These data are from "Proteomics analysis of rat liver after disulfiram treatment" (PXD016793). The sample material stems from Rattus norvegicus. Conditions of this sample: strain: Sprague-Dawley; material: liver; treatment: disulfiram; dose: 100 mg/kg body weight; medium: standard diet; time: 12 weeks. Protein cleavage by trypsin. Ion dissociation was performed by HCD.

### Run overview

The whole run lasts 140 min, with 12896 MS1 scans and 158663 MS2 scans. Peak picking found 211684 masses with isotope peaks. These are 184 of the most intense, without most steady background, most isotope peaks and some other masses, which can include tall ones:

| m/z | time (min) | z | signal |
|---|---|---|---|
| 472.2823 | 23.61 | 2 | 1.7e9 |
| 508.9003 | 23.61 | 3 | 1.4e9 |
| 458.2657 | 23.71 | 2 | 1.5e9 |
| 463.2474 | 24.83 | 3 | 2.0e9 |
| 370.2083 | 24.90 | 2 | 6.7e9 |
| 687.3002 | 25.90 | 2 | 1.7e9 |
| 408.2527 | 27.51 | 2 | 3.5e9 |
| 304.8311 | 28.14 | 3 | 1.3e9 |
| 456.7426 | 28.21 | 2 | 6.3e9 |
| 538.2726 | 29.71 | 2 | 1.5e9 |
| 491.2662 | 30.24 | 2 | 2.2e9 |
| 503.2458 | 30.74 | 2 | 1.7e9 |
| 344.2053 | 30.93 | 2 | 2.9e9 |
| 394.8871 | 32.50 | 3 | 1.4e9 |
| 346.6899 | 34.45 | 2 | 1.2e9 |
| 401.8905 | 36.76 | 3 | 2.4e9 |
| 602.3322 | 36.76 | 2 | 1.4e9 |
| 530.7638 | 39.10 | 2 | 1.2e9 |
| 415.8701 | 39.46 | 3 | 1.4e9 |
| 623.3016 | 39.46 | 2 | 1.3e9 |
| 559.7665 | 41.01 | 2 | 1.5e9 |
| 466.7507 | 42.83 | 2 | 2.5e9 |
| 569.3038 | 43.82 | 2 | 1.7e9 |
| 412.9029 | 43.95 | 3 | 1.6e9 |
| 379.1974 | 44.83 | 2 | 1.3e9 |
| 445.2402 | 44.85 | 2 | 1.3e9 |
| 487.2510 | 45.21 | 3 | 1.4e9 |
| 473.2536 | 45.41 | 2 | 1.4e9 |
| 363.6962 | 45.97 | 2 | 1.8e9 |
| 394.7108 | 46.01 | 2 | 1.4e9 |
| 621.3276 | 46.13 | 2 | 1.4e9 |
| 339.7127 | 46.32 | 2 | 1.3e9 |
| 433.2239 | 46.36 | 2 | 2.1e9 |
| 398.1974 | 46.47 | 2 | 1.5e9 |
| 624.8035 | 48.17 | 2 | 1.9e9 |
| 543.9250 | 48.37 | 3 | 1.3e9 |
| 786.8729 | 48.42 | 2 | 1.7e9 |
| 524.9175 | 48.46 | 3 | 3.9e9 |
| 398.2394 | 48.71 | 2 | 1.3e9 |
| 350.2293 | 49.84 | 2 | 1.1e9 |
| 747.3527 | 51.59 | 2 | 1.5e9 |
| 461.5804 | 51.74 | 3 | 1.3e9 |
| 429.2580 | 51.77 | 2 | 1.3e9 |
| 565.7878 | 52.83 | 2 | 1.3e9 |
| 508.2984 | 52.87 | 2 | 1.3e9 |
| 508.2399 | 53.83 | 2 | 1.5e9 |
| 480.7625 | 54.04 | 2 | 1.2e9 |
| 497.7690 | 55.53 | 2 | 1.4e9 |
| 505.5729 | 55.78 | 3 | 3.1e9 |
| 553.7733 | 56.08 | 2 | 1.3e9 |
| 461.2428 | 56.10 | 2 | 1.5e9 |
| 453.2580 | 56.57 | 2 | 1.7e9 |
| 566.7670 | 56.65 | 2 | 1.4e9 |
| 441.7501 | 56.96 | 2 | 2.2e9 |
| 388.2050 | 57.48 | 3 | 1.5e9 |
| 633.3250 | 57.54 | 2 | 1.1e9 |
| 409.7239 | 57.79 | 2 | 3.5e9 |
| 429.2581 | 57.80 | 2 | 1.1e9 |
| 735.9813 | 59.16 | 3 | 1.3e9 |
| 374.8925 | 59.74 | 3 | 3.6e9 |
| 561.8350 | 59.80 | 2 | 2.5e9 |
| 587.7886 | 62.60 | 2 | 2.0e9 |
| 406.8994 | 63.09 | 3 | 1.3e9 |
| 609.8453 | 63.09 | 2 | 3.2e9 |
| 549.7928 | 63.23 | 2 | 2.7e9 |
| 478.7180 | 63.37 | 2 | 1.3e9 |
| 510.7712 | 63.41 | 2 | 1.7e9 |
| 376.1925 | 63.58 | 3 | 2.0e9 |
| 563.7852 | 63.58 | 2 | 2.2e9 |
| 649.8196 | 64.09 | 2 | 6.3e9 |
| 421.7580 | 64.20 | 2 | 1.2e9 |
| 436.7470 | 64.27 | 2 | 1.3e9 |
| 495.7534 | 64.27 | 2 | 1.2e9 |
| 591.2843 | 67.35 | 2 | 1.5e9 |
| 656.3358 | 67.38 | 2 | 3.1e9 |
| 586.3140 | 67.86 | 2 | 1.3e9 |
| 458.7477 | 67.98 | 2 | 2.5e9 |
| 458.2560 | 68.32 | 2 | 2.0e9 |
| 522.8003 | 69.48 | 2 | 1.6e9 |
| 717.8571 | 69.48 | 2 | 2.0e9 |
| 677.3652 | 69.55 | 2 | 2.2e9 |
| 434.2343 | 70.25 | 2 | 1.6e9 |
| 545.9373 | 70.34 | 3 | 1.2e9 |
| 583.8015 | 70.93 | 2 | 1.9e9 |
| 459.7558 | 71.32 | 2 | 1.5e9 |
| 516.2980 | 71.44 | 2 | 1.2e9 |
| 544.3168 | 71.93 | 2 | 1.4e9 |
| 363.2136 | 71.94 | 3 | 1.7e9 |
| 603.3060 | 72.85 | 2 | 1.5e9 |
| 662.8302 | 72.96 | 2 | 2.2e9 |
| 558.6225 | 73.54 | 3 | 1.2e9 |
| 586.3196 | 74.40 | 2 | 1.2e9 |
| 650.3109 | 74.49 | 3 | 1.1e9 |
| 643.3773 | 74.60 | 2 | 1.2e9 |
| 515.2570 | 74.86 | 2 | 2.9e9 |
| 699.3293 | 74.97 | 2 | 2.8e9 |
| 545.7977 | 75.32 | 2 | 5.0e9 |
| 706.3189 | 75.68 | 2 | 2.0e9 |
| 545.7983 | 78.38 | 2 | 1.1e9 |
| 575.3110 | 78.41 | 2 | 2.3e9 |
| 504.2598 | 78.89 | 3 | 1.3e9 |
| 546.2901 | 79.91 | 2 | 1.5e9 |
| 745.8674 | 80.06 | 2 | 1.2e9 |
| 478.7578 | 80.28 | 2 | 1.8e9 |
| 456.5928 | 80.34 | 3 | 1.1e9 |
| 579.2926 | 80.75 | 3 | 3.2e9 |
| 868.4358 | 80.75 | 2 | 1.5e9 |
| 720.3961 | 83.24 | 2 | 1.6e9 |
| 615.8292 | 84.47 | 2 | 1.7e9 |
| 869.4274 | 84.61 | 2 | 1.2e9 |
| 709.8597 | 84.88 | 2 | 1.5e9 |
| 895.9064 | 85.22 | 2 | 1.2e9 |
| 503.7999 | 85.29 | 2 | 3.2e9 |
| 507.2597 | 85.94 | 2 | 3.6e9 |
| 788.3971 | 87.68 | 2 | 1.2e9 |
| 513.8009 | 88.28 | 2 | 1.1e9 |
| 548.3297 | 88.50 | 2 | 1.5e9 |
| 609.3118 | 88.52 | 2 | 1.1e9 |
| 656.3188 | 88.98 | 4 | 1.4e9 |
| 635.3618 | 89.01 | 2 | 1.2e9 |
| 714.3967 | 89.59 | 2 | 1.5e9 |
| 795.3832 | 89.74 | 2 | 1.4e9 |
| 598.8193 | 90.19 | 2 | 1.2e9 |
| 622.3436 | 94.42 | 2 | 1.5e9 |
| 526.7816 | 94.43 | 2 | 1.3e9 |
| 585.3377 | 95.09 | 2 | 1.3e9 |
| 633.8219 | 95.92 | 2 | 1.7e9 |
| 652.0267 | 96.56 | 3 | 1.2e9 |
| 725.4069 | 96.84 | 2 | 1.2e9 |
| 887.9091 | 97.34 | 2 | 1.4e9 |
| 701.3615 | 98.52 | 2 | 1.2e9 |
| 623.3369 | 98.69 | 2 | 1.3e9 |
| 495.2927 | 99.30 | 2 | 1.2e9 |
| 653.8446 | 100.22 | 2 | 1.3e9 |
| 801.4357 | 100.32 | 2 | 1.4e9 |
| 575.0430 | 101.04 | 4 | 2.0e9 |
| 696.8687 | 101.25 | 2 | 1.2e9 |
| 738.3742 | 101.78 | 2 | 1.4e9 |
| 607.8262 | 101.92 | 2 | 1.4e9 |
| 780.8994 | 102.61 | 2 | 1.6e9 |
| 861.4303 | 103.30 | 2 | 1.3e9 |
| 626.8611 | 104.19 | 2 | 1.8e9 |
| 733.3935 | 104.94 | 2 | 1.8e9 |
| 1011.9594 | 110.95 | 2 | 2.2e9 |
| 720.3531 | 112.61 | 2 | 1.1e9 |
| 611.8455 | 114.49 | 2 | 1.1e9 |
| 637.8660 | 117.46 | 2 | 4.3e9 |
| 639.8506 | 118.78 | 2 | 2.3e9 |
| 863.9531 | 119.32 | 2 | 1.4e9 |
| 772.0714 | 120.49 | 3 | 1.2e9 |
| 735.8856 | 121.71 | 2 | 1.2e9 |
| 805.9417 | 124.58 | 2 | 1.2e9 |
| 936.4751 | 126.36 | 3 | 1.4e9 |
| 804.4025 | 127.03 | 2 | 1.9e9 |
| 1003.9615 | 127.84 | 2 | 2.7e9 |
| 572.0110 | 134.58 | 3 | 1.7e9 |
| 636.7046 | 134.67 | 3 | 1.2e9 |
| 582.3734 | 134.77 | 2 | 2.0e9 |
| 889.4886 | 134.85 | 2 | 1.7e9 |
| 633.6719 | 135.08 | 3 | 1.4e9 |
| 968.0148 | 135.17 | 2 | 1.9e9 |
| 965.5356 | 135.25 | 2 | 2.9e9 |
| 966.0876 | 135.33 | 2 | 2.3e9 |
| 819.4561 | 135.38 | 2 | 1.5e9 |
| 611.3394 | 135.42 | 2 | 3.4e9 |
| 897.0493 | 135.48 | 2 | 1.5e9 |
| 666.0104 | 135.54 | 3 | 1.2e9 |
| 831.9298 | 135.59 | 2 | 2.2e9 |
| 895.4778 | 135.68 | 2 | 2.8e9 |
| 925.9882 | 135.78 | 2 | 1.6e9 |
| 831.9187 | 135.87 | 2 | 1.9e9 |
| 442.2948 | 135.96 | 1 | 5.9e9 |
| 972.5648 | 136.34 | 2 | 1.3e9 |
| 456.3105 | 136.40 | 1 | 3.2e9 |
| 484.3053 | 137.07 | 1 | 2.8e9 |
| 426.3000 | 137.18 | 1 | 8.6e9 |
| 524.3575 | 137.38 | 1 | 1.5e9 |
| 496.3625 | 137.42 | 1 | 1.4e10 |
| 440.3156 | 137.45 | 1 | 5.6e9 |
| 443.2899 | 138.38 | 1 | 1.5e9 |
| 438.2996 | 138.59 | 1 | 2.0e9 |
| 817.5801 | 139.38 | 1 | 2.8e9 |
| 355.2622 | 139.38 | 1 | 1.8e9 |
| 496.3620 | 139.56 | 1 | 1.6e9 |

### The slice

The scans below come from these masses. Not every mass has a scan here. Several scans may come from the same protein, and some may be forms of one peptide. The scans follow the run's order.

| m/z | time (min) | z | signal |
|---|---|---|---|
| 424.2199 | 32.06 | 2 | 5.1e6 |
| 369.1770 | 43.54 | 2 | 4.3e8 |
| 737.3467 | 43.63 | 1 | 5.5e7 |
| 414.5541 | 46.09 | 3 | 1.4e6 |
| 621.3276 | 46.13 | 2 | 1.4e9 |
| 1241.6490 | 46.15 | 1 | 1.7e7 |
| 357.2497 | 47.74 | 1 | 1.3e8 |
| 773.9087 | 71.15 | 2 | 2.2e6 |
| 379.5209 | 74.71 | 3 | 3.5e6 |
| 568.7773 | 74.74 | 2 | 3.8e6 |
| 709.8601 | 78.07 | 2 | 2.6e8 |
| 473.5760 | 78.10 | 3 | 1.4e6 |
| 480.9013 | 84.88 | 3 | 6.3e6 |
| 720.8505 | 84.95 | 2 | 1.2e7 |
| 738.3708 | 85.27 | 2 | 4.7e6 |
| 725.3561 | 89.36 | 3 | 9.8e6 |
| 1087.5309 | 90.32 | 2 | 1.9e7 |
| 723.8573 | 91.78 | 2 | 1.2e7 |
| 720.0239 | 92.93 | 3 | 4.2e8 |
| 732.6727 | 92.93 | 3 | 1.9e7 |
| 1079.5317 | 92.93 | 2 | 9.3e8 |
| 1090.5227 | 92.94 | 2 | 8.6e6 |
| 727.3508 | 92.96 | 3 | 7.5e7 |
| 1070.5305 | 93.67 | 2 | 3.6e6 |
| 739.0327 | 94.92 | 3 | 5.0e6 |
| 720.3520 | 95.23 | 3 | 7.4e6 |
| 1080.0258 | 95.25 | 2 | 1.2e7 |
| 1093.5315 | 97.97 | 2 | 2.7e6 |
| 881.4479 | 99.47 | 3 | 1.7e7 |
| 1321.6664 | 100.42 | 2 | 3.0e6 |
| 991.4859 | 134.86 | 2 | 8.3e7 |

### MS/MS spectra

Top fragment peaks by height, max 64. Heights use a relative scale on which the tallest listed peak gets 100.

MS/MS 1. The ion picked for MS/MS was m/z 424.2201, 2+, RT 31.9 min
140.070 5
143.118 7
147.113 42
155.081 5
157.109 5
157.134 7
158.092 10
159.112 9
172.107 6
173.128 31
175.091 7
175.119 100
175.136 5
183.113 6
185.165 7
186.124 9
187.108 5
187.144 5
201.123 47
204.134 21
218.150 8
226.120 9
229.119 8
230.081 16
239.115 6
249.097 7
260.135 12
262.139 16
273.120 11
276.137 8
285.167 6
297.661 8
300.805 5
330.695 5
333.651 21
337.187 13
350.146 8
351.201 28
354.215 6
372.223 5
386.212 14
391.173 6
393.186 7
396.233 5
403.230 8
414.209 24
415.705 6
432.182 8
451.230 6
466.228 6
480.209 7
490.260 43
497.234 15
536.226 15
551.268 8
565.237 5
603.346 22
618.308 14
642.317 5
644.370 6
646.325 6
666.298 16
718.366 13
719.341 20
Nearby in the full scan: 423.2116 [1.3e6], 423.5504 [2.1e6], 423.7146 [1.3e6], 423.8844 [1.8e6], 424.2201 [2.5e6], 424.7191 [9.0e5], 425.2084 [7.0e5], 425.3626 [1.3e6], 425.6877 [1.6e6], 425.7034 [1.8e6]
Top candidate: KD(-18.01)GVDFGK
Estimated confidence: likely, 80%
Close rivals: KDGVD(-18.01)FGK, long shot, 5%
The peaks do not settle the modification site.
From: Fructose-bisphosphate aldolase B (Aldob, P00884)
Peak annotations, assuming the first:
ion	m/z
y1	147.113
y2-H2O	186.124
y2-NH3	187.108
y2	204.134
b2	226.120
y3	351.201
precursor-NH3(2+)	415.705
y4	466.228
b5-NH3	480.209
b5	497.234
y7	719.341

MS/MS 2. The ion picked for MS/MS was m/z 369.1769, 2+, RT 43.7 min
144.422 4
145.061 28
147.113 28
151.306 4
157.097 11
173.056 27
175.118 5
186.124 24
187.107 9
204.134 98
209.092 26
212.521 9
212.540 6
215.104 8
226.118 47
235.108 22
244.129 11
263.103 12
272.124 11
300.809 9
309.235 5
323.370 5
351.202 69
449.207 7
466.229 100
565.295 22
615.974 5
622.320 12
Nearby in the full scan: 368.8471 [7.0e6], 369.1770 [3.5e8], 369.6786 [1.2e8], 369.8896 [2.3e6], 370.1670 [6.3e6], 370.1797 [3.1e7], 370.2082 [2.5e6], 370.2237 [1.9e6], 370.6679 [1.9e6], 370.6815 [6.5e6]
Top candidate: DGVDFGK
Estimated confidence: near certain, 99%
Close rivals: none found
From: Fructose-bisphosphate aldolase B (Aldob, P00884)
Peak annotations:
ion	m/z
a2	145.061
y1	147.113
int. GV	157.097
b2	173.056
y2-H2O	186.124
y2-NH3	187.107
y2	204.134
int. VD	215.104
int. DF-CO	235.108
a3	244.129
int. DF	263.103
b3	272.124
y3	351.202
y4-NH3	449.207
y4	466.229
y5	565.295
y6	622.320

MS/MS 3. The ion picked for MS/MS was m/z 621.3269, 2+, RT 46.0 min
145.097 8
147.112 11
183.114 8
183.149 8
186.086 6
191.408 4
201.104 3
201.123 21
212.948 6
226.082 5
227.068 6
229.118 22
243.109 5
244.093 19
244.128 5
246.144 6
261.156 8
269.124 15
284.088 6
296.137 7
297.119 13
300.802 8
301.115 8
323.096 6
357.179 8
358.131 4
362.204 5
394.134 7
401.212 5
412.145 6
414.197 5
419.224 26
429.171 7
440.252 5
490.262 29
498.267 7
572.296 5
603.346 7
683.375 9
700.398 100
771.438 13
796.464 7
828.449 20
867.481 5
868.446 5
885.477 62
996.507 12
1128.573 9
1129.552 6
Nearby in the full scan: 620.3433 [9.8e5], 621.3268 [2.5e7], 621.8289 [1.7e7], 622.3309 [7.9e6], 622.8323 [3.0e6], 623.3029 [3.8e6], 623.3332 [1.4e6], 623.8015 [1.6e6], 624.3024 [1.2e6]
Top candidate: LDQGGAPLAGTNK
Estimated confidence: near certain, 99%
Close rivals: none found
From: Fructose-bisphosphate aldolase B (Aldob, P00884)
Peak annotations:
ion	m/z
y1	147.112
int. QG	186.086
a2	201.123
b2	229.118
int. QGG	243.109
int. DQ	244.093
y2-NH3	244.128
y2	261.156
int. DQG	301.115
b3	357.179
y3	362.204
y4-H2O	401.212
b4	414.197
y4	419.224
int. PLAGT	440.252
y5	490.262
y11-H2O(2+)	498.267
y6	603.346
y7-NH3	683.375
y7	700.398
y8	771.438
y9	828.449
y10-NH3	868.446
y10	885.477
y11-NH3	996.507
y12	1128.573

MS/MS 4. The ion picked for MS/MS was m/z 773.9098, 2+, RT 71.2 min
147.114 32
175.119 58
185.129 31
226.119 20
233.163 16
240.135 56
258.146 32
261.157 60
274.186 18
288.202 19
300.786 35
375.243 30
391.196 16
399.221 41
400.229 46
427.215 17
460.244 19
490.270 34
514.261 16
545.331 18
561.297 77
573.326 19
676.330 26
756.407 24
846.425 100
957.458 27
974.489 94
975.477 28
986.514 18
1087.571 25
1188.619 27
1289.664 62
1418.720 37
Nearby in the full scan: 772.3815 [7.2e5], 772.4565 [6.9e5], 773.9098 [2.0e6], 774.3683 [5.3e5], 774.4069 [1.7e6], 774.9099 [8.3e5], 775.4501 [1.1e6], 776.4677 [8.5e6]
Top candidate: KETTIQGLDGLSER
Estimated confidence: near certain, 99%
Close rivals: none found
From: Fructose-bisphosphate aldolase B (Aldob, P00884)
Peak annotations:
ion	m/z
y1	175.119
b2-H2O	240.135
b2	258.146
y3	391.196
int. LDGL	399.221
b4	460.244
a5	545.331
y5	561.297
b5	573.326
y6	676.330
y8	846.425
y9-NH3	957.458
y9	974.489
b9	986.514
y10	1087.571
y11	1188.619
y12	1289.664
y13	1418.720

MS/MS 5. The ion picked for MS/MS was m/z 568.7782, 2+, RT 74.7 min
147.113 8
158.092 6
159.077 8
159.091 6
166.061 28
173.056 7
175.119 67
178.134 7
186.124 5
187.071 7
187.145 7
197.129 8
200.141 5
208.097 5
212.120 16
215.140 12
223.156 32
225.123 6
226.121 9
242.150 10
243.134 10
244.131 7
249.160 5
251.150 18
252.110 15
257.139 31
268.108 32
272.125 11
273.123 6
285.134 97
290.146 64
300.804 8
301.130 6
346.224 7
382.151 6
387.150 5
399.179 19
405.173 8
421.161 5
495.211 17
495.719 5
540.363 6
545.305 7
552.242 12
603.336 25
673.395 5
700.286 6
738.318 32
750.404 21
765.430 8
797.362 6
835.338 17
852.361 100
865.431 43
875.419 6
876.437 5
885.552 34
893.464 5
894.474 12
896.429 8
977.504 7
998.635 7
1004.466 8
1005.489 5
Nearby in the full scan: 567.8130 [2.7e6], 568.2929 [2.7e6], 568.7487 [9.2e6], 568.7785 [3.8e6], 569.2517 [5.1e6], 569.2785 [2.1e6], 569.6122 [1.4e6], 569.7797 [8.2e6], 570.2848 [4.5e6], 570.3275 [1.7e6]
Against scan 2, the neutral mass is about 399.20 Da heavier. Shared peaks include scan 2's b2 and b3. Moved by the same mass: scan 2's y2 to 603.336 (y4 here), y3 to 750.404 (y5 here), y4 to 865.431 (y6 here).
Top candidate: DGVDFGK(+57.02)WR
Estimated confidence: likely, 70%
Close rivals: none found
From: Fructose-bisphosphate aldolase B (Aldob, P00884), if the peptide is right
Peak annotations:
ion	m/z
y1-NH3	158.092
immonium W	159.091
b2	173.056
y1	175.119
a3	244.131
b3	272.125
b4	387.150
y4	603.336
y5	750.404
y6	865.431

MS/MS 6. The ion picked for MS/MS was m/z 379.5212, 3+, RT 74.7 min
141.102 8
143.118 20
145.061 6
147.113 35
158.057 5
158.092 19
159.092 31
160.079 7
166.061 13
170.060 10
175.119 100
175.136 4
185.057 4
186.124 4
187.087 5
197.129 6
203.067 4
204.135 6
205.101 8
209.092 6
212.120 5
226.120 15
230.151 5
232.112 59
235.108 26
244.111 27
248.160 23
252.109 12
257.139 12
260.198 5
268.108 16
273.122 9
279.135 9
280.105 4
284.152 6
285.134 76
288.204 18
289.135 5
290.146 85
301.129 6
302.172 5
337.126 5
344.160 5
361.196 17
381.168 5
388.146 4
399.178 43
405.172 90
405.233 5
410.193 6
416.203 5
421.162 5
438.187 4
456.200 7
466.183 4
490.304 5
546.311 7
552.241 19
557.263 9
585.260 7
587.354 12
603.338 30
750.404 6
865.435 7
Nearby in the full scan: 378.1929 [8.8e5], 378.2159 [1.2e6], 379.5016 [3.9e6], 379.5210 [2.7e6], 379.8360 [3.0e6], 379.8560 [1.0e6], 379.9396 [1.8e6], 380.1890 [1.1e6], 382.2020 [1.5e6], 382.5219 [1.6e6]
Compared with scan 2, the neutral mass is about 399.20 Da heavier. Shifted by that mass: scan 2's y1 to 546.311 (y3 here), y2 to 603.338 (y4 here), y3 to 750.404 (y5 here), y4 to 865.435 (y6 here).
Top candidate: DGVDFGK(+57.02)WR
Estimated confidence: very likely, 90%
Close rivals: none found
From: Fructose-bisphosphate aldolase B (Aldob, P00884)
Peak annotations:
ion	m/z
a2	145.061
y1-NH3	158.092
immonium W	159.092
y1	175.119
y4(2+)	302.172
y2	361.196
y3	546.311
y4	603.338
y5	750.404
y6	865.435

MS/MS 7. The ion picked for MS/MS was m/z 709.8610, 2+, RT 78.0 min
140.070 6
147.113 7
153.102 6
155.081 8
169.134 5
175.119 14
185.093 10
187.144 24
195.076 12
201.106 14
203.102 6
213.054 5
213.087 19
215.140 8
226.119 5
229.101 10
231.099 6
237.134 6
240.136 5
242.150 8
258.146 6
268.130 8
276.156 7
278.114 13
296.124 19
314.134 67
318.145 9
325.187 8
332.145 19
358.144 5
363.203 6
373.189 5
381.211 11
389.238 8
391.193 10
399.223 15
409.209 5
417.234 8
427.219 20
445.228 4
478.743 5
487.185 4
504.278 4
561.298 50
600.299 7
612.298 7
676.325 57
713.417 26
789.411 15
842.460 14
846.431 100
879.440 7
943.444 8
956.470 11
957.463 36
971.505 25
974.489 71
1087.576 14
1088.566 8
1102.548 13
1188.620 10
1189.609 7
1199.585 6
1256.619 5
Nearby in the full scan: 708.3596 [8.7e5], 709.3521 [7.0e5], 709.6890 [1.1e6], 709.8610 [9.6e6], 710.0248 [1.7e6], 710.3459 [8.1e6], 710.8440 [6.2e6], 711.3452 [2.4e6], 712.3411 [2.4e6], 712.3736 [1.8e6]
Relative to scan 4, this peptide measures about 128.10 Da lighter. Recurring here: scan 4's y1, y3, y5, y6, y8, y9, y10 and y11. Moved by the same mass: that scan's b4 to 332.145 (b3 here), b5 to 445.228 (b4 here).
Top candidate: ETTIQGLDGLSER
Estimated confidence: near certain, 99%
Close rivals: none found
From: Fructose-bisphosphate aldolase B (Aldob, P00884)
Peak annotations:
ion	m/z
y1	175.119
int. TI-CO	187.144
a2	203.102
b2-H2O	213.087
int. TI	215.140
b2	231.099
int. GLS-H2O	240.136
int. IQ	242.150
int. GLS	258.146
b3-H2O	314.134
b3	332.145
y3	391.193
int. LDGL	399.223
a4	417.234
b4-H2O	427.219
b4	445.228
y9-H2O(2+)	478.743
y4	504.278
y5	561.298
b6-H2O	612.298
y6	676.325
y7	789.411
y8	846.431
y9-H2O	956.470
y9-NH3	957.463
y9	974.489
y10	1087.576
y11	1188.620
Likely interfering peptide: YGPMEEPQVIEK (2+, m/z 710.34): y1 147.113, y2 276.156, b3 318.145, y3 389.238, y6 713.417, y7 842.460, y8 971.505, y9 1102.548, y11 1256.619

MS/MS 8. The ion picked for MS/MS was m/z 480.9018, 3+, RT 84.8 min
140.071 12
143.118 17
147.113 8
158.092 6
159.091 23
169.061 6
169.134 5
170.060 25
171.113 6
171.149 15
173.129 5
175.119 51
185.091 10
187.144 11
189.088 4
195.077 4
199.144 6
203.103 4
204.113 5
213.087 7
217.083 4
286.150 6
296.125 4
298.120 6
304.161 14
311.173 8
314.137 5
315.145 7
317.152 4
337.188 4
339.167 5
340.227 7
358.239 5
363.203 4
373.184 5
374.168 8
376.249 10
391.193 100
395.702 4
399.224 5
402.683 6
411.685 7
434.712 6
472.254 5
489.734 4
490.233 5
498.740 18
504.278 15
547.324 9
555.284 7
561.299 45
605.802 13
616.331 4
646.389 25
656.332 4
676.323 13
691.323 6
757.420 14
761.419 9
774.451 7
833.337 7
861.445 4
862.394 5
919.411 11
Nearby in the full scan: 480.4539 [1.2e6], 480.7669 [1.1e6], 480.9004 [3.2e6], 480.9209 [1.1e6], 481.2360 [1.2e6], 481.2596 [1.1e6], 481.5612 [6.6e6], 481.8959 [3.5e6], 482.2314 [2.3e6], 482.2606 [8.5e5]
Compared with scan 7, the neutral mass is about 21.98 Da heavier. Recurring here: scan 7's y1, y3, y4 and y5.
Top candidate: ETTIQGLDGLSER with a sodium ion in place of a proton (+21.982 Da) (unlocalised)
Estimated confidence: very likely, 90%
Close rivals: none found
From: Fructose-bisphosphate aldolase B (Aldob, P00884)
Peak annotations:
ion	m/z
int. GL-CO	143.118
y1-NH3	158.092
int. GL	171.113
y1	175.119
int. SE-CO	189.088
a2	203.103
b2-H2O	213.087
int. SE	217.083
y2-H2O	286.150
y2	304.161
b3-H2O	314.137
y3-H2O	373.184
y3-NH3	374.168
y3	391.193
y8(2+)	434.712
y9-H2O(2+)	489.734
y9(2+)	498.740
y4	504.278
y10(2+)	555.284
y5	561.299
y11(2+)	605.802
y12(2+)	656.332
b8-H2O	862.394
b9-H2O	919.411

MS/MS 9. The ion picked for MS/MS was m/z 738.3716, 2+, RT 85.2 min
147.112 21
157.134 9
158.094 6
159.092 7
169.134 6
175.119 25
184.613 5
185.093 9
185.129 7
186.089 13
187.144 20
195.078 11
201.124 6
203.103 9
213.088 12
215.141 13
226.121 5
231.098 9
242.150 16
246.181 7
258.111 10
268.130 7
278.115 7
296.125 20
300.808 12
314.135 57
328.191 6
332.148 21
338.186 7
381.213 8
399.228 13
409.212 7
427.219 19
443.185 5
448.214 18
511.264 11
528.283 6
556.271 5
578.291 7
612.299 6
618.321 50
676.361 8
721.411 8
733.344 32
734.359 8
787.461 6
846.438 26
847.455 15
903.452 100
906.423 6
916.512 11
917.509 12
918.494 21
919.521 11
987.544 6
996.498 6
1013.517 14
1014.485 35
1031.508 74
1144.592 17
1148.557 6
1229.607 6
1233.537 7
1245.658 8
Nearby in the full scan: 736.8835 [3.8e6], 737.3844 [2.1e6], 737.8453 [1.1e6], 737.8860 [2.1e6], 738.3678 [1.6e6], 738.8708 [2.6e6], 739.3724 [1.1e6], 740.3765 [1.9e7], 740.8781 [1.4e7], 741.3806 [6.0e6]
Relative to scan 7, this peptide measures about 57.02 Da heavier. Recurring here: that scan's b2, b3 and y1. Moved by the same mass: that scan's y3 to 448.214, y5 to 618.321, y6 to 733.344, y7 to 846.438, y8 to 903.452.
Top candidate: ETTIQGLDGLSE(+57.02)R
Estimated confidence: likely, 75%
Close rivals: none found
From: Fructose-bisphosphate aldolase B (Aldob, P00884), if the peptide is right
Peak annotations:
ion	m/z
y1-NH3	158.094
y1	175.119
int. QG	186.089
int. TI-CO	187.144
int. LS	201.124
a2	203.103
b2-H2O	213.088
int. TI	215.141
b2	231.098
int. IQ	242.150
b3-H2O	314.135
b3	332.148
b4-H2O	427.219
y3	448.214
b5-NH3	556.271
b6-H2O	612.299
y5	618.321
y6	733.344
y7	846.438
y8	903.452
y9-H2O	1013.517
y9-NH3	1014.485
y9	1031.508
y10	1144.592
y11	1245.658

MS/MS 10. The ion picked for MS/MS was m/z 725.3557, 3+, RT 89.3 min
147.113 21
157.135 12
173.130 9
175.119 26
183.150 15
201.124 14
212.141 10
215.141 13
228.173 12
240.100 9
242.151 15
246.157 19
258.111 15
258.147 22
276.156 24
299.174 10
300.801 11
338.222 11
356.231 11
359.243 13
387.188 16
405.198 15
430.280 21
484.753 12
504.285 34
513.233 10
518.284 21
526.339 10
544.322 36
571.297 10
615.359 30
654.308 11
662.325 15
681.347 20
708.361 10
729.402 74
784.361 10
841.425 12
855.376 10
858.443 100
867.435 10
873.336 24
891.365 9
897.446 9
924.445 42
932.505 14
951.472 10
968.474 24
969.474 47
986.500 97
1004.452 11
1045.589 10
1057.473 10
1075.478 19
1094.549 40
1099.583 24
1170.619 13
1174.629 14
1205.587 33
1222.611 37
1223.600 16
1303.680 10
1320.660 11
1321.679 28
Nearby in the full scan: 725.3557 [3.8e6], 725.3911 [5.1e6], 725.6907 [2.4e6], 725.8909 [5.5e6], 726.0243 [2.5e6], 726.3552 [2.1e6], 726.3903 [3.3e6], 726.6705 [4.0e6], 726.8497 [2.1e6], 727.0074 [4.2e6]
Top candidate: ISDQC(+57.02)P(+15.99)SSLAIQENANALAR
Estimated confidence: likely, 70%
Close rivals: none found
From: Fructose-bisphosphate aldolase B (Aldob, P00884), if the peptide is right
Peak annotations:
ion	m/z
a2	173.130
y1	175.119
b2	201.124
int. QE-H2O	240.100
int. IQ	242.151
y2	246.157
int. QE	258.111
int. NAL	299.174
y3	359.243
y4	430.280
y9-H2O(2+)	484.753
y5	544.322
y6	615.359
y7	729.402
y8-NH3	841.425
y8	858.443
b8-H2O	873.336
b8	891.365
y9-NH3	969.474
y9	986.500
b9	1004.452
b10-H2O	1057.473
b10	1075.478
y10	1099.583
y11	1170.619

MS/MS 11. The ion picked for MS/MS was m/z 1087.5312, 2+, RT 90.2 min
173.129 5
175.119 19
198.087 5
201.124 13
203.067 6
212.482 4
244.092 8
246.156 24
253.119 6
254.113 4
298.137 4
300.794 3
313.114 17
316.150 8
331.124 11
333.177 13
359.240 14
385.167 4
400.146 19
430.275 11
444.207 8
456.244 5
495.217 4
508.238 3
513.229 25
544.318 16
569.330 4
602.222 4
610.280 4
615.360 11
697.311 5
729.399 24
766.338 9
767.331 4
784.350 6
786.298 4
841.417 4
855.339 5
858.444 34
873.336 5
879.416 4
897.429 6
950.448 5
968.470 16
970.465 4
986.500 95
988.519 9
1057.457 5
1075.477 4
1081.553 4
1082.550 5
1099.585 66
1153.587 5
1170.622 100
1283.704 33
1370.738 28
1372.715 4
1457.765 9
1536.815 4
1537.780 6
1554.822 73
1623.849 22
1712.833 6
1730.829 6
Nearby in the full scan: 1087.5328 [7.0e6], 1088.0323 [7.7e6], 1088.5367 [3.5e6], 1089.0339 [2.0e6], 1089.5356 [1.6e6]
Top candidate: not identified

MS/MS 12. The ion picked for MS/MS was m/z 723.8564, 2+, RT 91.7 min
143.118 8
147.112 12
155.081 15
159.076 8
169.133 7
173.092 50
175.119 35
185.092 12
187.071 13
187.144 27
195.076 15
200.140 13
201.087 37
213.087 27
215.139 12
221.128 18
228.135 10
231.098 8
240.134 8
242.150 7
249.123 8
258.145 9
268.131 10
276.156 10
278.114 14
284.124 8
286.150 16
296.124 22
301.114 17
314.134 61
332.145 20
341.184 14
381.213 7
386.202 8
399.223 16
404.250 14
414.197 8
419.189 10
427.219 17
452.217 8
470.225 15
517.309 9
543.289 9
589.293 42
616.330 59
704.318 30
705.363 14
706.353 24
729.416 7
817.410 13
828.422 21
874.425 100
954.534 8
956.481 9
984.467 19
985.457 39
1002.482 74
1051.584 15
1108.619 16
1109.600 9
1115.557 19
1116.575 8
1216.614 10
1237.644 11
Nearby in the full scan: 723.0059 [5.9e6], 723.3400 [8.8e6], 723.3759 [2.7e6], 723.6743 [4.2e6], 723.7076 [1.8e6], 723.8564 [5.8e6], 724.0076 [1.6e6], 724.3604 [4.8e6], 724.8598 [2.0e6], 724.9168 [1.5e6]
Against scan 7, this peptide measures about 27.99 Da heavier. The peaks in common include scan 7's b2, b3 and y1. Moved by the same mass: scan 7's y3 to 419.189, y5 to 589.293, y6 to 704.318, y7 to 817.410, y8 to 874.425.
Top candidate: ETTIQGLDGLS(+27.99)ER
Estimated confidence: very likely, 90%
Close rivals: none found
From: Fructose-bisphosphate aldolase B (Aldob, P00884)
Peak annotations:
ion	m/z
y1	175.119
int. TI-CO	187.144
b2-H2O	213.087
int. TI	215.139
b2	231.098
int. IQ	242.150
y2-H2O	286.150
b3-H2O	314.134
b3	332.145
int. LDGL	399.223
int. QGLD	414.197
y3	419.189
b4-H2O	427.219
y5	589.293
y6	704.318
y7	817.410
y8	874.425
y9-H2O	984.467
y9-NH3	985.457
y9	1002.482
y10	1115.557
y11	1216.614

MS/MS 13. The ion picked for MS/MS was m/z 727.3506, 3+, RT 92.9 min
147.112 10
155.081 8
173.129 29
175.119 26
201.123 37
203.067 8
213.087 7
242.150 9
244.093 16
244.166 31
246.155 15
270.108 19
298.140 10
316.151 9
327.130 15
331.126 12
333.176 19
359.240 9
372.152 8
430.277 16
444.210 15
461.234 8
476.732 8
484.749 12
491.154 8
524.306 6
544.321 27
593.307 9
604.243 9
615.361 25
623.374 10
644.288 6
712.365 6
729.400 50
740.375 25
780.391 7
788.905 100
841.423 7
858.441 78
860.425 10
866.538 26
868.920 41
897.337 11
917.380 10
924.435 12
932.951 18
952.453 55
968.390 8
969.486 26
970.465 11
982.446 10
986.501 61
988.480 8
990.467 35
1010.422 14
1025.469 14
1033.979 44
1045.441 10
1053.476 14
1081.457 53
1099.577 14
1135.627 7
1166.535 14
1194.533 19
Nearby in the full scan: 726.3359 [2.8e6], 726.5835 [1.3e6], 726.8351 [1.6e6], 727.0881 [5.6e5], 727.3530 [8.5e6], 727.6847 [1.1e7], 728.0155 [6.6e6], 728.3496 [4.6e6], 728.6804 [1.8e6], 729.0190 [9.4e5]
Top candidate: no peptide assigned

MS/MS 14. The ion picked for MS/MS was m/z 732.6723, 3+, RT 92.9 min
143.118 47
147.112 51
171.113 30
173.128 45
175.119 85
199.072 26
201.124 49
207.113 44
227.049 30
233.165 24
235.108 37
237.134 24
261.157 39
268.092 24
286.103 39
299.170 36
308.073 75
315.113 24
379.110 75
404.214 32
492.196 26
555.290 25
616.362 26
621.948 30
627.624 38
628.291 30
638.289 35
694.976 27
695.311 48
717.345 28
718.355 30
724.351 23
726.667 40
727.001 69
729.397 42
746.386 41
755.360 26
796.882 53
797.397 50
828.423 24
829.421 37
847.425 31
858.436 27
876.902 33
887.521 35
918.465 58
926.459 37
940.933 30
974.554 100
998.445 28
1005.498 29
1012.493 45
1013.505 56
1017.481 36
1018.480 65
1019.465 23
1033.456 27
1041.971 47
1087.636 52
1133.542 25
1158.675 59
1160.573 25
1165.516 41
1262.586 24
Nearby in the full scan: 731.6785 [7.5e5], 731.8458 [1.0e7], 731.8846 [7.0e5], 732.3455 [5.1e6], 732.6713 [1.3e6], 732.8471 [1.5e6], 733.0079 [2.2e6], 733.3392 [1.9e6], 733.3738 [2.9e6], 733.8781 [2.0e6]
Top candidate: ISDQC(+57.02)PSSLAIQENANALAR and a calcium ion in place of two protons (+37.947 Da), position not fixed by the fragments
Estimated confidence: toss-up, 40%
Close rivals: none found
From: Fructose-bisphosphate aldolase B (Aldob, P00884), if the peptide is right
Peak annotations:
ion	m/z
a2	173.128
y1	175.119
b2	201.124
int. NAL	299.170
y17(3+)	627.624
y19(3+)	694.976
y19(3+) M+1	695.311
precursor-H2O(3+)	726.667
precursor-NH3(3+)	727.001
y7	729.397
y15(2+)	796.882
y16(2+)	876.902
y17(2+)	940.933
y18(2+)	998.445
y19-NH3(2+)	1033.456
y19(2+)	1041.971

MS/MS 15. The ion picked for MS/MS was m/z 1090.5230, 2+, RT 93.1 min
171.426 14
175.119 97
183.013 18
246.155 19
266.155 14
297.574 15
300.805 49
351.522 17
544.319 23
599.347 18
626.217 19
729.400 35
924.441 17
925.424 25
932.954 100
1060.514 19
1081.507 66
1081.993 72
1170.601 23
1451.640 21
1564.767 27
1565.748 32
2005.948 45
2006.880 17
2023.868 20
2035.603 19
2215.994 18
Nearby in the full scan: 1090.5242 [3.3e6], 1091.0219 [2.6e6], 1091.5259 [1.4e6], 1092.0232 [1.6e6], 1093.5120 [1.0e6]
Top candidate: ISDQC(+57.02)PSSLAIQENANALAR and a sodium ion in place of a proton (+21.982 Da), position not fixed by the fragments
Estimated confidence: toss-up, 40%
Close rivals: none found
From: Fructose-bisphosphate aldolase B (Aldob, P00884), if the peptide is right
Peak annotations:
ion	m/z
y1	175.119
y2	246.155
y5	544.319
b5	626.217
y7	729.400
precursor-H2O(2+)	1081.507
b13	1451.640

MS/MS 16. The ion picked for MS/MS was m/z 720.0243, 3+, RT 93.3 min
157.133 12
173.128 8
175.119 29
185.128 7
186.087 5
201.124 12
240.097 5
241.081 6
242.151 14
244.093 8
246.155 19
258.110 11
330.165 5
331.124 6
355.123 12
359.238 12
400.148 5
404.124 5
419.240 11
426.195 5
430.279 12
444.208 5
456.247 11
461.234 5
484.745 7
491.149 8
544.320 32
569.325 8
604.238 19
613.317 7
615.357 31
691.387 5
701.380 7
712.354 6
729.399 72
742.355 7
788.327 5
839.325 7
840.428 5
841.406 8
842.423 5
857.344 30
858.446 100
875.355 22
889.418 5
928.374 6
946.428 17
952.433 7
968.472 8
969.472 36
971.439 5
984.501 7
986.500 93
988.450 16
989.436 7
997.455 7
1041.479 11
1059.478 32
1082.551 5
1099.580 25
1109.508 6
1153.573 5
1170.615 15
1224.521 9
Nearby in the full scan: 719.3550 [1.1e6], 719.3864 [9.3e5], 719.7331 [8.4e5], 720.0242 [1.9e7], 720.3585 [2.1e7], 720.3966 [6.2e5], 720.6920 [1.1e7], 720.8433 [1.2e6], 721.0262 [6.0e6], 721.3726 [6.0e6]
Top candidate: ISDQC(+57.02)PSSLAIQENANALAR
Estimated confidence: near certain, 99%
Close rivals: none found
From: Fructose-bisphosphate aldolase B (Aldob, P00884)
Peak annotations:
ion	m/z
int. LA-CO	157.133
a2	173.128
y1	175.119
int. LA	185.128
int. NA	186.087
b2	201.124
int. QE-H2O	240.097
int. IQ	242.151
int. DQ	244.093
y2	246.155
int. QE	258.110
int. SDQ	331.124
y3	359.238
int. DQC(+57.02)	404.124
b4-H2O	426.195
y4	430.279
b4	444.208
int. PSSLA	456.247
y9-H2O(2+)	484.745
y5	544.320
int. PSSLAI	569.325
b5	604.238
y6	615.357
y7	729.399
b7	788.327
y8-H2O	840.428
y8-NH3	841.406
b8-H2O	857.344
y8	858.446
b8	875.355
y9-NH3	969.472
y9	986.500
b10	1059.478
y10-NH3	1082.551
y10	1099.580
y11	1170.615

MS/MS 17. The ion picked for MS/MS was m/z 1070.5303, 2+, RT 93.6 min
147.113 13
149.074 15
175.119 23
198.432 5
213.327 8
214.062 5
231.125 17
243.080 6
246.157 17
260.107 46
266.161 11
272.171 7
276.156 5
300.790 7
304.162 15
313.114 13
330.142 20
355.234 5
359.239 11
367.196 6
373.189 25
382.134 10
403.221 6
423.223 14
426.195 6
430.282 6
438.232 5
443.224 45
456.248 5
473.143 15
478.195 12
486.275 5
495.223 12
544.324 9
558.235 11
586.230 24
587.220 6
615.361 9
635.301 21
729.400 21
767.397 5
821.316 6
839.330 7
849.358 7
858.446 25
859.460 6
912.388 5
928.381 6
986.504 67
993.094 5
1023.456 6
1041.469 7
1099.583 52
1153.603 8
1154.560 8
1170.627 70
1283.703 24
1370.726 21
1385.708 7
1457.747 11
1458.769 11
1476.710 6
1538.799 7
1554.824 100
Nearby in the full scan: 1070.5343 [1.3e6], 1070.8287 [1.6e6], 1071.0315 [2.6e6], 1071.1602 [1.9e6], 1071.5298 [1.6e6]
Against scan 16, this peptide measures about 18.01 Da lighter. The peaks in common include that scan's y4, y5, y6, y7, y8, y9, y10 and y11. Shifted by that mass: scan 16's b4 to 426.195, b5 to 586.230, b10 to 1041.469.
Top candidate: ISD(-18.01)QC(+57.02)PSSLAIQENANALAR
Estimated confidence: toss-up, 60%
Close rivals: IS(-18.01)DQC(+57.02)PSSLAIQENANALAR, long shot, 25%
The peaks do not settle the modification site.
From: Fructose-bisphosphate aldolase B (Aldob, P00884)
Peak annotations, assuming the first:
ion	m/z
y1	175.119
y2	246.157
int. SD(-18.01)Q	313.114
y3	359.239
b4	426.195
y4	430.282
int. PSSLA	456.248
int. SD(-18.01)QC(+57.02)	473.143
y5	544.324
a5	558.235
b5	586.230
y6	615.361
y7	729.400
b8-H2O	839.330
y8	858.446
y9	986.504
b10-H2O	1023.456
b10	1041.469
y10	1099.583
y11-NH3	1153.603
b11	1154.560
y11	1170.627
y12	1283.703
y13	1370.726
y14	1457.747
y15	1554.824

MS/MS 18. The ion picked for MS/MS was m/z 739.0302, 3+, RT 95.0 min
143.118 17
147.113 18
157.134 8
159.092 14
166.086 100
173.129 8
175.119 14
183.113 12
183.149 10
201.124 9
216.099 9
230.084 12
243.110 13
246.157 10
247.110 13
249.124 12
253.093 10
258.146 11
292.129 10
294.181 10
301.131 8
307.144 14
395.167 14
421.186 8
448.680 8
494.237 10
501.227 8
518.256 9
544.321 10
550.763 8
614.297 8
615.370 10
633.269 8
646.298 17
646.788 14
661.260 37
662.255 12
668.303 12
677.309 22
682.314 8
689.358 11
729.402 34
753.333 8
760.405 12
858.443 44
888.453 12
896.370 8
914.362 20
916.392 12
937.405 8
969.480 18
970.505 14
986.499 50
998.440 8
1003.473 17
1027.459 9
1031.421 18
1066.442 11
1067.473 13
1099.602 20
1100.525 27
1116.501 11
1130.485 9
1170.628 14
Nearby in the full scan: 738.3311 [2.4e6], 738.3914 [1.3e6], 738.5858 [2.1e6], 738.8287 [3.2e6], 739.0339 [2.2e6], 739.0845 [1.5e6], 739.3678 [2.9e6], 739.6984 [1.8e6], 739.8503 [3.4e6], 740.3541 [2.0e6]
Relative to scan 16, the neutral mass is about 57.02 Da heavier. Shared peaks include scan 16's y1, y2, y5, y7, y8, y9 and y11. Shifted by that mass: that scan's b2 to 258.146, b4 to 501.227, b5 to 661.260, b10 to 1116.501.
Top candidate: (+57.02)-ISDQC(+57.02)PSSLAIQENANALAR
Estimated confidence: toss-up, 50%
Close rivals: ISD(+57.02)QC(+57.02)PSSLAIQENANALAR, long shot, 15%
The peaks do not settle the modification site.
From: Fructose-bisphosphate aldolase B (Aldob, P00884), if the peptide is right
Peak annotations, assuming the first:
ion	m/z
a1	143.118
y1	175.119
y2	246.157
b2	258.146
b4	501.227
y5	544.321
a5	633.269
b5	661.260
y7	729.402
y8	858.443
b8-H2O	914.362
y9-NH3	969.480
y9	986.499
b9-H2O	1027.459
b10	1116.501
y11	1170.628

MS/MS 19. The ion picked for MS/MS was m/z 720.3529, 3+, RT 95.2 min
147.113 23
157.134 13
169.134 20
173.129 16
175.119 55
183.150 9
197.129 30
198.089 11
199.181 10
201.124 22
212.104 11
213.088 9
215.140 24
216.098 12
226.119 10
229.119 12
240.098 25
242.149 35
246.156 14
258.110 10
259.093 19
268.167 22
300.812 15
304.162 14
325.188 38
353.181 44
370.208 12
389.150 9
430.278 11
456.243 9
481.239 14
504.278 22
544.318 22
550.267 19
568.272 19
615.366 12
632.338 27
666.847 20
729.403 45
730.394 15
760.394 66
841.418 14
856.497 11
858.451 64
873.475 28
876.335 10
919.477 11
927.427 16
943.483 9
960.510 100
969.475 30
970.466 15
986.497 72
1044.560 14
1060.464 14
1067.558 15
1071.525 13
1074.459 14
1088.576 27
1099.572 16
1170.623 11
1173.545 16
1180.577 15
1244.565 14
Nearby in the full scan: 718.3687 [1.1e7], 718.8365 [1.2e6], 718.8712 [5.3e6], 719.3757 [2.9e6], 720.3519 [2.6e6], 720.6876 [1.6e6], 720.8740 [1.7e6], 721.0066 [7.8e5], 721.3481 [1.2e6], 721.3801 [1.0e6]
Against scan 16, the neutral mass is about 0.99 Da heavier. The peaks in common include that scan's y4, y5, y6, y7, y8, y9, y10 and y11. Shifted by that mass: that scan's b8 to 876.335, b10 to 1060.464.
Top candidate: ISDQ(+0.98)C(+57.02)PSSLAIQENANALAR
Estimated confidence: very likely, 95%
Close rivals: none found
From: Fructose-bisphosphate aldolase B (Aldob, P00884)
Peak annotations:
ion	m/z
a2	173.129
y1	175.119
b2	201.124
y2	246.156
int. ANAL	370.208
y4	430.278
int. PSSLA	456.243
y5	544.318
y6	615.366
y7	729.403
y8-NH3	841.418
y8	858.451
b8	876.335
y9-NH3	969.475
y9	986.497
b10	1060.464
y10	1099.572
y11	1170.623
b11	1173.545

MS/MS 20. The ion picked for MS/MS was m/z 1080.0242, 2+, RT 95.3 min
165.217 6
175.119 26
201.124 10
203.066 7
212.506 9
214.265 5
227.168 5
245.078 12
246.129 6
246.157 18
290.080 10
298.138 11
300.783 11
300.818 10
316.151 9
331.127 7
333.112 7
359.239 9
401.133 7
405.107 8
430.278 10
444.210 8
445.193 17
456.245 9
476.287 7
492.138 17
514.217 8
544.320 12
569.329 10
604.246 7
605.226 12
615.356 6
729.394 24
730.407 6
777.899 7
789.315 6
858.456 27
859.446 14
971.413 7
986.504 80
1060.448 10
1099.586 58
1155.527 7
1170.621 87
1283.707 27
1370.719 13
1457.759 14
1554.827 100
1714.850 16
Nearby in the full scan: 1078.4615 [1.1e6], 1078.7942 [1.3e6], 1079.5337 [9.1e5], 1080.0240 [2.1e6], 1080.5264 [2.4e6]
The same neutral mass as scan 19, at another charge and at about the same time. Recurring here: scan 19's y4, y5, y6, y7, y8, y9, y10 and y11.
Top candidate: ISDQ(+0.98)C(+57.02)PSSLAIQENANALAR
Estimated confidence: near certain, 99%
Close rivals: none found
From: Fructose-bisphosphate aldolase B (Aldob, P00884)
Peak annotations:
ion	m/z
y1	175.119
b2	201.124
int. SD	203.066
int. DQ(+0.98)	245.078
y2	246.157
int. Q(+0.98)C(+57.02)	290.080
b3-H2O	298.138
b3	316.151
y3	359.239
int. DQ(+0.98)C(+57.02)	405.107
y4	430.278
b4	445.193
int. PSSLA	456.245
int. SDQ(+0.98)C(+57.02)	492.138
y5	544.320
int. PSSLAI	569.329
b5	605.226
y6	615.356
y7	729.394
b7	789.315
y8	858.456
b9-H2O	971.413
y9	986.504
b10	1060.448
y10	1099.586
b11-H2O	1155.527
y11	1170.621
y12	1283.707
y14	1457.759
y15	1554.827
y16	1714.850

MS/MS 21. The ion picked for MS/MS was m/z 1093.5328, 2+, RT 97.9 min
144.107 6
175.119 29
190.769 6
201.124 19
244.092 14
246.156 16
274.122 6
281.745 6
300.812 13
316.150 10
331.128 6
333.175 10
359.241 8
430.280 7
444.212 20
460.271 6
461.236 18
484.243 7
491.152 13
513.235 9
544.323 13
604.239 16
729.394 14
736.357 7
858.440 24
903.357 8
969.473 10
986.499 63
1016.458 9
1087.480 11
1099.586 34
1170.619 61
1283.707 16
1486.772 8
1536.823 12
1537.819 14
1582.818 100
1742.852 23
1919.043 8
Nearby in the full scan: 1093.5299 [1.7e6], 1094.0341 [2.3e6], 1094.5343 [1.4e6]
Top candidate: ISDQC(+57.02)PS(+27.99)SLAIQENANALAR
Estimated confidence: toss-up, 45%
Close rivals: ISDQC(+57.02)PSS(+27.99)LAIQENANALAR, toss-up, 45%
The peaks do not settle the modification site.
From: Fructose-bisphosphate aldolase B (Aldob, P00884)
Peak annotations, assuming the first:
ion	m/z
y1	175.119
b2	201.124
int. DQ	244.092
y2	246.156
b3	316.150
y3	359.241
y4	430.280
b4	444.212
int. PS(+27.99)SLA	484.243
int. SDQC(+57.02)	491.152
y5	544.323
b5	604.239
y7	729.394
y8	858.440
b8	903.357
y9-NH3	969.473
y9	986.499
b10	1087.480
y10	1099.586
y11	1170.619
y12	1283.707
y15	1582.818
y16	1742.852

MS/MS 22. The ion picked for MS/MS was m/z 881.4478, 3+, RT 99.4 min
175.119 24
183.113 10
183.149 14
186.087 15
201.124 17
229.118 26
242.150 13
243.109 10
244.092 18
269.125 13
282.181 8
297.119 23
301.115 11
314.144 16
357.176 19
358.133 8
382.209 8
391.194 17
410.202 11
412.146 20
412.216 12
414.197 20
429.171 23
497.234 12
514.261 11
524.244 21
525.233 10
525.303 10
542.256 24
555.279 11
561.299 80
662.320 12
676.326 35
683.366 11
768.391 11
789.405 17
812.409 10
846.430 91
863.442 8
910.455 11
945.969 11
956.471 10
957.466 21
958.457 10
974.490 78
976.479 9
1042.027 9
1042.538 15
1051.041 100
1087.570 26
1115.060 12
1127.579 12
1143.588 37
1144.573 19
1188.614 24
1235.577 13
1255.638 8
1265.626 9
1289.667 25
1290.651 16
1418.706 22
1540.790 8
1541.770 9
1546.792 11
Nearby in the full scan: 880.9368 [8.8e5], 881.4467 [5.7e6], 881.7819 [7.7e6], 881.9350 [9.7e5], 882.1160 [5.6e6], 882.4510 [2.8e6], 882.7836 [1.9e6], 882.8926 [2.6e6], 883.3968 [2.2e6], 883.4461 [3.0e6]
Compared with scan 4, the neutral mass is about 1095.52 Da heavier. The peaks in common include that scan's y5, y6, y8, y9, y10, y11, y12 and y13.
Top candidate: LDQGGAPLAGTN(+0.98)KETTIQGLDGLSER
Estimated confidence: very likely, 95%
Close rivals: none found
From: Fructose-bisphosphate aldolase B (Aldob, P00884)
Peak annotations:
ion	m/z
y1	175.119
int. QG	186.087
a2	201.124
b2	229.118
int. IQ	242.150
int. QGG	243.109
int. DQ	244.092
int. APL	282.181
int. DQG	301.115
int. QGGA	314.144
b3	357.176
int. DQGG	358.133
y3	391.194
b4	414.197
a6	514.261
b6-H2O	524.244
b6-NH3	525.233
b6	542.256
int. PLAGTN(+0.98)	555.279
y5	561.299
y6	676.326
y7	789.405
y8	846.430
y17(2+)	910.455
y18(2+)	945.969
y9-H2O	956.471
y9-NH3	957.466
y9	974.490
y20-H2O(2+)	1042.027
y20-NH3(2+)	1042.538
y20(2+)	1051.041
y10	1087.570
y22(2+)	1115.060
y23(2+)	1143.588
y11	1188.614
y12	1289.667
y13	1418.706
y14	1546.792

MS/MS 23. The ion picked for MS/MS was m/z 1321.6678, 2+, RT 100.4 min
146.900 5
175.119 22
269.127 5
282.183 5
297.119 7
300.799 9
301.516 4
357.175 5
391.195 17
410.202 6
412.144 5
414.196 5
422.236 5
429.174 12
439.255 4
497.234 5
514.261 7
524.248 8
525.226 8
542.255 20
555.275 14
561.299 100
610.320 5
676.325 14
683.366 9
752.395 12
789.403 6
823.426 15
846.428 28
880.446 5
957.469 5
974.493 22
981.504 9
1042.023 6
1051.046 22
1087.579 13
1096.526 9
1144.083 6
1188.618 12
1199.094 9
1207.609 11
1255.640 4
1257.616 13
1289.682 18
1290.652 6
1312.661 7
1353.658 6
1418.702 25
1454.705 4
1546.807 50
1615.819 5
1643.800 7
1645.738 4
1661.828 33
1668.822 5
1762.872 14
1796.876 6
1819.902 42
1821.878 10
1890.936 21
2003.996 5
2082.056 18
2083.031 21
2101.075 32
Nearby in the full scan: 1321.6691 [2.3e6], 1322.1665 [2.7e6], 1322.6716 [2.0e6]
The same neutral mass as scan 22, at another charge. Recurring here: scan 22's y8, y9, y10, y11, y12, y13, y14 and y20(2+).
Top candidate: LDQGGAPLAGTN(+0.98)KETTIQGLDGLSER
Estimated confidence: near certain, 99%
Close rivals: none found
From: Fructose-bisphosphate aldolase B (Aldob, P00884)
Peak annotations:
ion	m/z
y1	175.119
int. APL	282.183
b3	357.175
y3	391.195
b4	414.196
a6	514.261
b6-H2O	524.248
b6-NH3	525.226
b6	542.255
int. PLAGTN(+0.98)	555.275
y5	561.299
y6	676.325
b8	752.395
y7	789.403
b9	823.426
y8	846.428
b10	880.446
y9-NH3	957.469
y9	974.493
b11	981.504
y20-H2O(2+)	1042.023
y20(2+)	1051.046
y10	1087.579
b12	1096.526
y11	1188.618
y24-NH3(2+)	1199.094
y24(2+)	1207.609
y12	1289.682
precursor-H2O(2+)	1312.661
b14	1353.658
y13	1418.702
b15	1454.705
y14	1546.807
y15-H2O	1643.800
y15	1661.828
b17	1668.822
y16	1762.872
b18	1796.876
y17	1819.902
y18	1890.936
y19	2003.996
b21	2082.056
y20-H2O	2083.031
y20	2101.075

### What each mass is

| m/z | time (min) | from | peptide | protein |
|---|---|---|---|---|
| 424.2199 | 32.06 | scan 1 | KD(-18.01)GVDFGK (site uncertain) | Aldob |
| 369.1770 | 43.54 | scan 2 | DGVDFGK | Aldob |
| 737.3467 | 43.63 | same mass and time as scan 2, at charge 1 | DGVDFGK | Aldob |
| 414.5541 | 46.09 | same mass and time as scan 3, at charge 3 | LDQGGAPLAGTNK | Aldob |
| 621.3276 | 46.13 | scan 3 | LDQGGAPLAGTNK | Aldob |
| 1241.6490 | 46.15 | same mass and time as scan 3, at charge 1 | LDQGGAPLAGTNK | Aldob |
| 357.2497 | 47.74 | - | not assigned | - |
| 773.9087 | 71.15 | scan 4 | KETTIQGLDGLSER | Aldob |
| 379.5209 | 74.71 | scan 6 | DGVDFGK(+57.02)WR | Aldob |
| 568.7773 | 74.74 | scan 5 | DGVDFGK(+57.02)WR (uncertain) | Aldob, if the peptide is right |
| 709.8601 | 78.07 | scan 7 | ETTIQGLDGLSER | Aldob |
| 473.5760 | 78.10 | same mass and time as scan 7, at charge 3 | ETTIQGLDGLSER | Aldob |
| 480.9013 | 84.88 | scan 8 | ETTIQGLDGLSER, carrying a sodium ion in place of a proton (+21.982 Da) at an undetermined site | Aldob |
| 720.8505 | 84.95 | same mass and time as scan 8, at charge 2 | ETTIQGLDGLSER + a sodium ion in place of a proton (+21.982 Da) (site open) | Aldob |
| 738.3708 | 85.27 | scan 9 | ETTIQGLDGLSE(+57.02)R (uncertain) | Aldob, if the peptide is right |
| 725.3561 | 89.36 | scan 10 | ISDQC(+57.02)P(+15.99)SSLAIQENANALAR (uncertain) | Aldob, if the peptide is right |
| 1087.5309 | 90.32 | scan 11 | not assigned | - |
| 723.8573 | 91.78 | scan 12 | ETTIQGLDGLS(+27.99)ER | Aldob |
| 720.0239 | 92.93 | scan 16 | ISDQC(+57.02)PSSLAIQENANALAR | Aldob |
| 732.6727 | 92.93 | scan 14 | ISDQC(+57.02)PSSLAIQENANALAR and a calcium ion in place of two protons (+37.947 Da), position not fixed by the fragments (only a guess) | Aldob, if the peptide is right |
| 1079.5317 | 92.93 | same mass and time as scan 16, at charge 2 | ISDQC(+57.02)PSSLAIQENANALAR | Aldob |
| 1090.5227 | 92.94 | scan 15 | ISDQC(+57.02)PSSLAIQENANALAR with a sodium ion in place of a proton (+21.982 Da); the site is not settled (only a guess) | Aldob, if the peptide is right |
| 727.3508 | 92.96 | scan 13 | not assigned | - |
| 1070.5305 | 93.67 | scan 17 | ISD(-18.01)QC(+57.02)PSSLAIQENANALAR (site uncertain) | Aldob |
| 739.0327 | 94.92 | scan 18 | (+57.02)-ISDQC(+57.02)PSSLAIQENANALAR (uncertain) | Aldob, if the peptide is right |
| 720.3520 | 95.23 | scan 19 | ISDQ(+0.98)C(+57.02)PSSLAIQENANALAR | Aldob |
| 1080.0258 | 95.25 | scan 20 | ISDQ(+0.98)C(+57.02)PSSLAIQENANALAR | Aldob |
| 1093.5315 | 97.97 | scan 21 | ISDQC(+57.02)PS(+27.99)SLAIQENANALAR (site uncertain) | Aldob |
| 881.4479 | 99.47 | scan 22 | LDQGGAPLAGTN(+0.98)KETTIQGLDGLSER | Aldob |
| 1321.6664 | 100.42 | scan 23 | LDQGGAPLAGTN(+0.98)KETTIQGLDGLSER | Aldob |
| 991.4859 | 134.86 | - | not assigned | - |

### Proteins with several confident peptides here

- Scans 1, 2, 3, 4, 6, 7, 8, 12, 16, 17, 19, 20, 21, 22 and 23: 8 peptides of Fructose-bisphosphate aldolase B (Aldob, P00884). These scans cover residues 109-134, 140-149 and 154-173 of its 364 residues. Scans 5, 9, 10, 14, 15 and 18 may belong here too.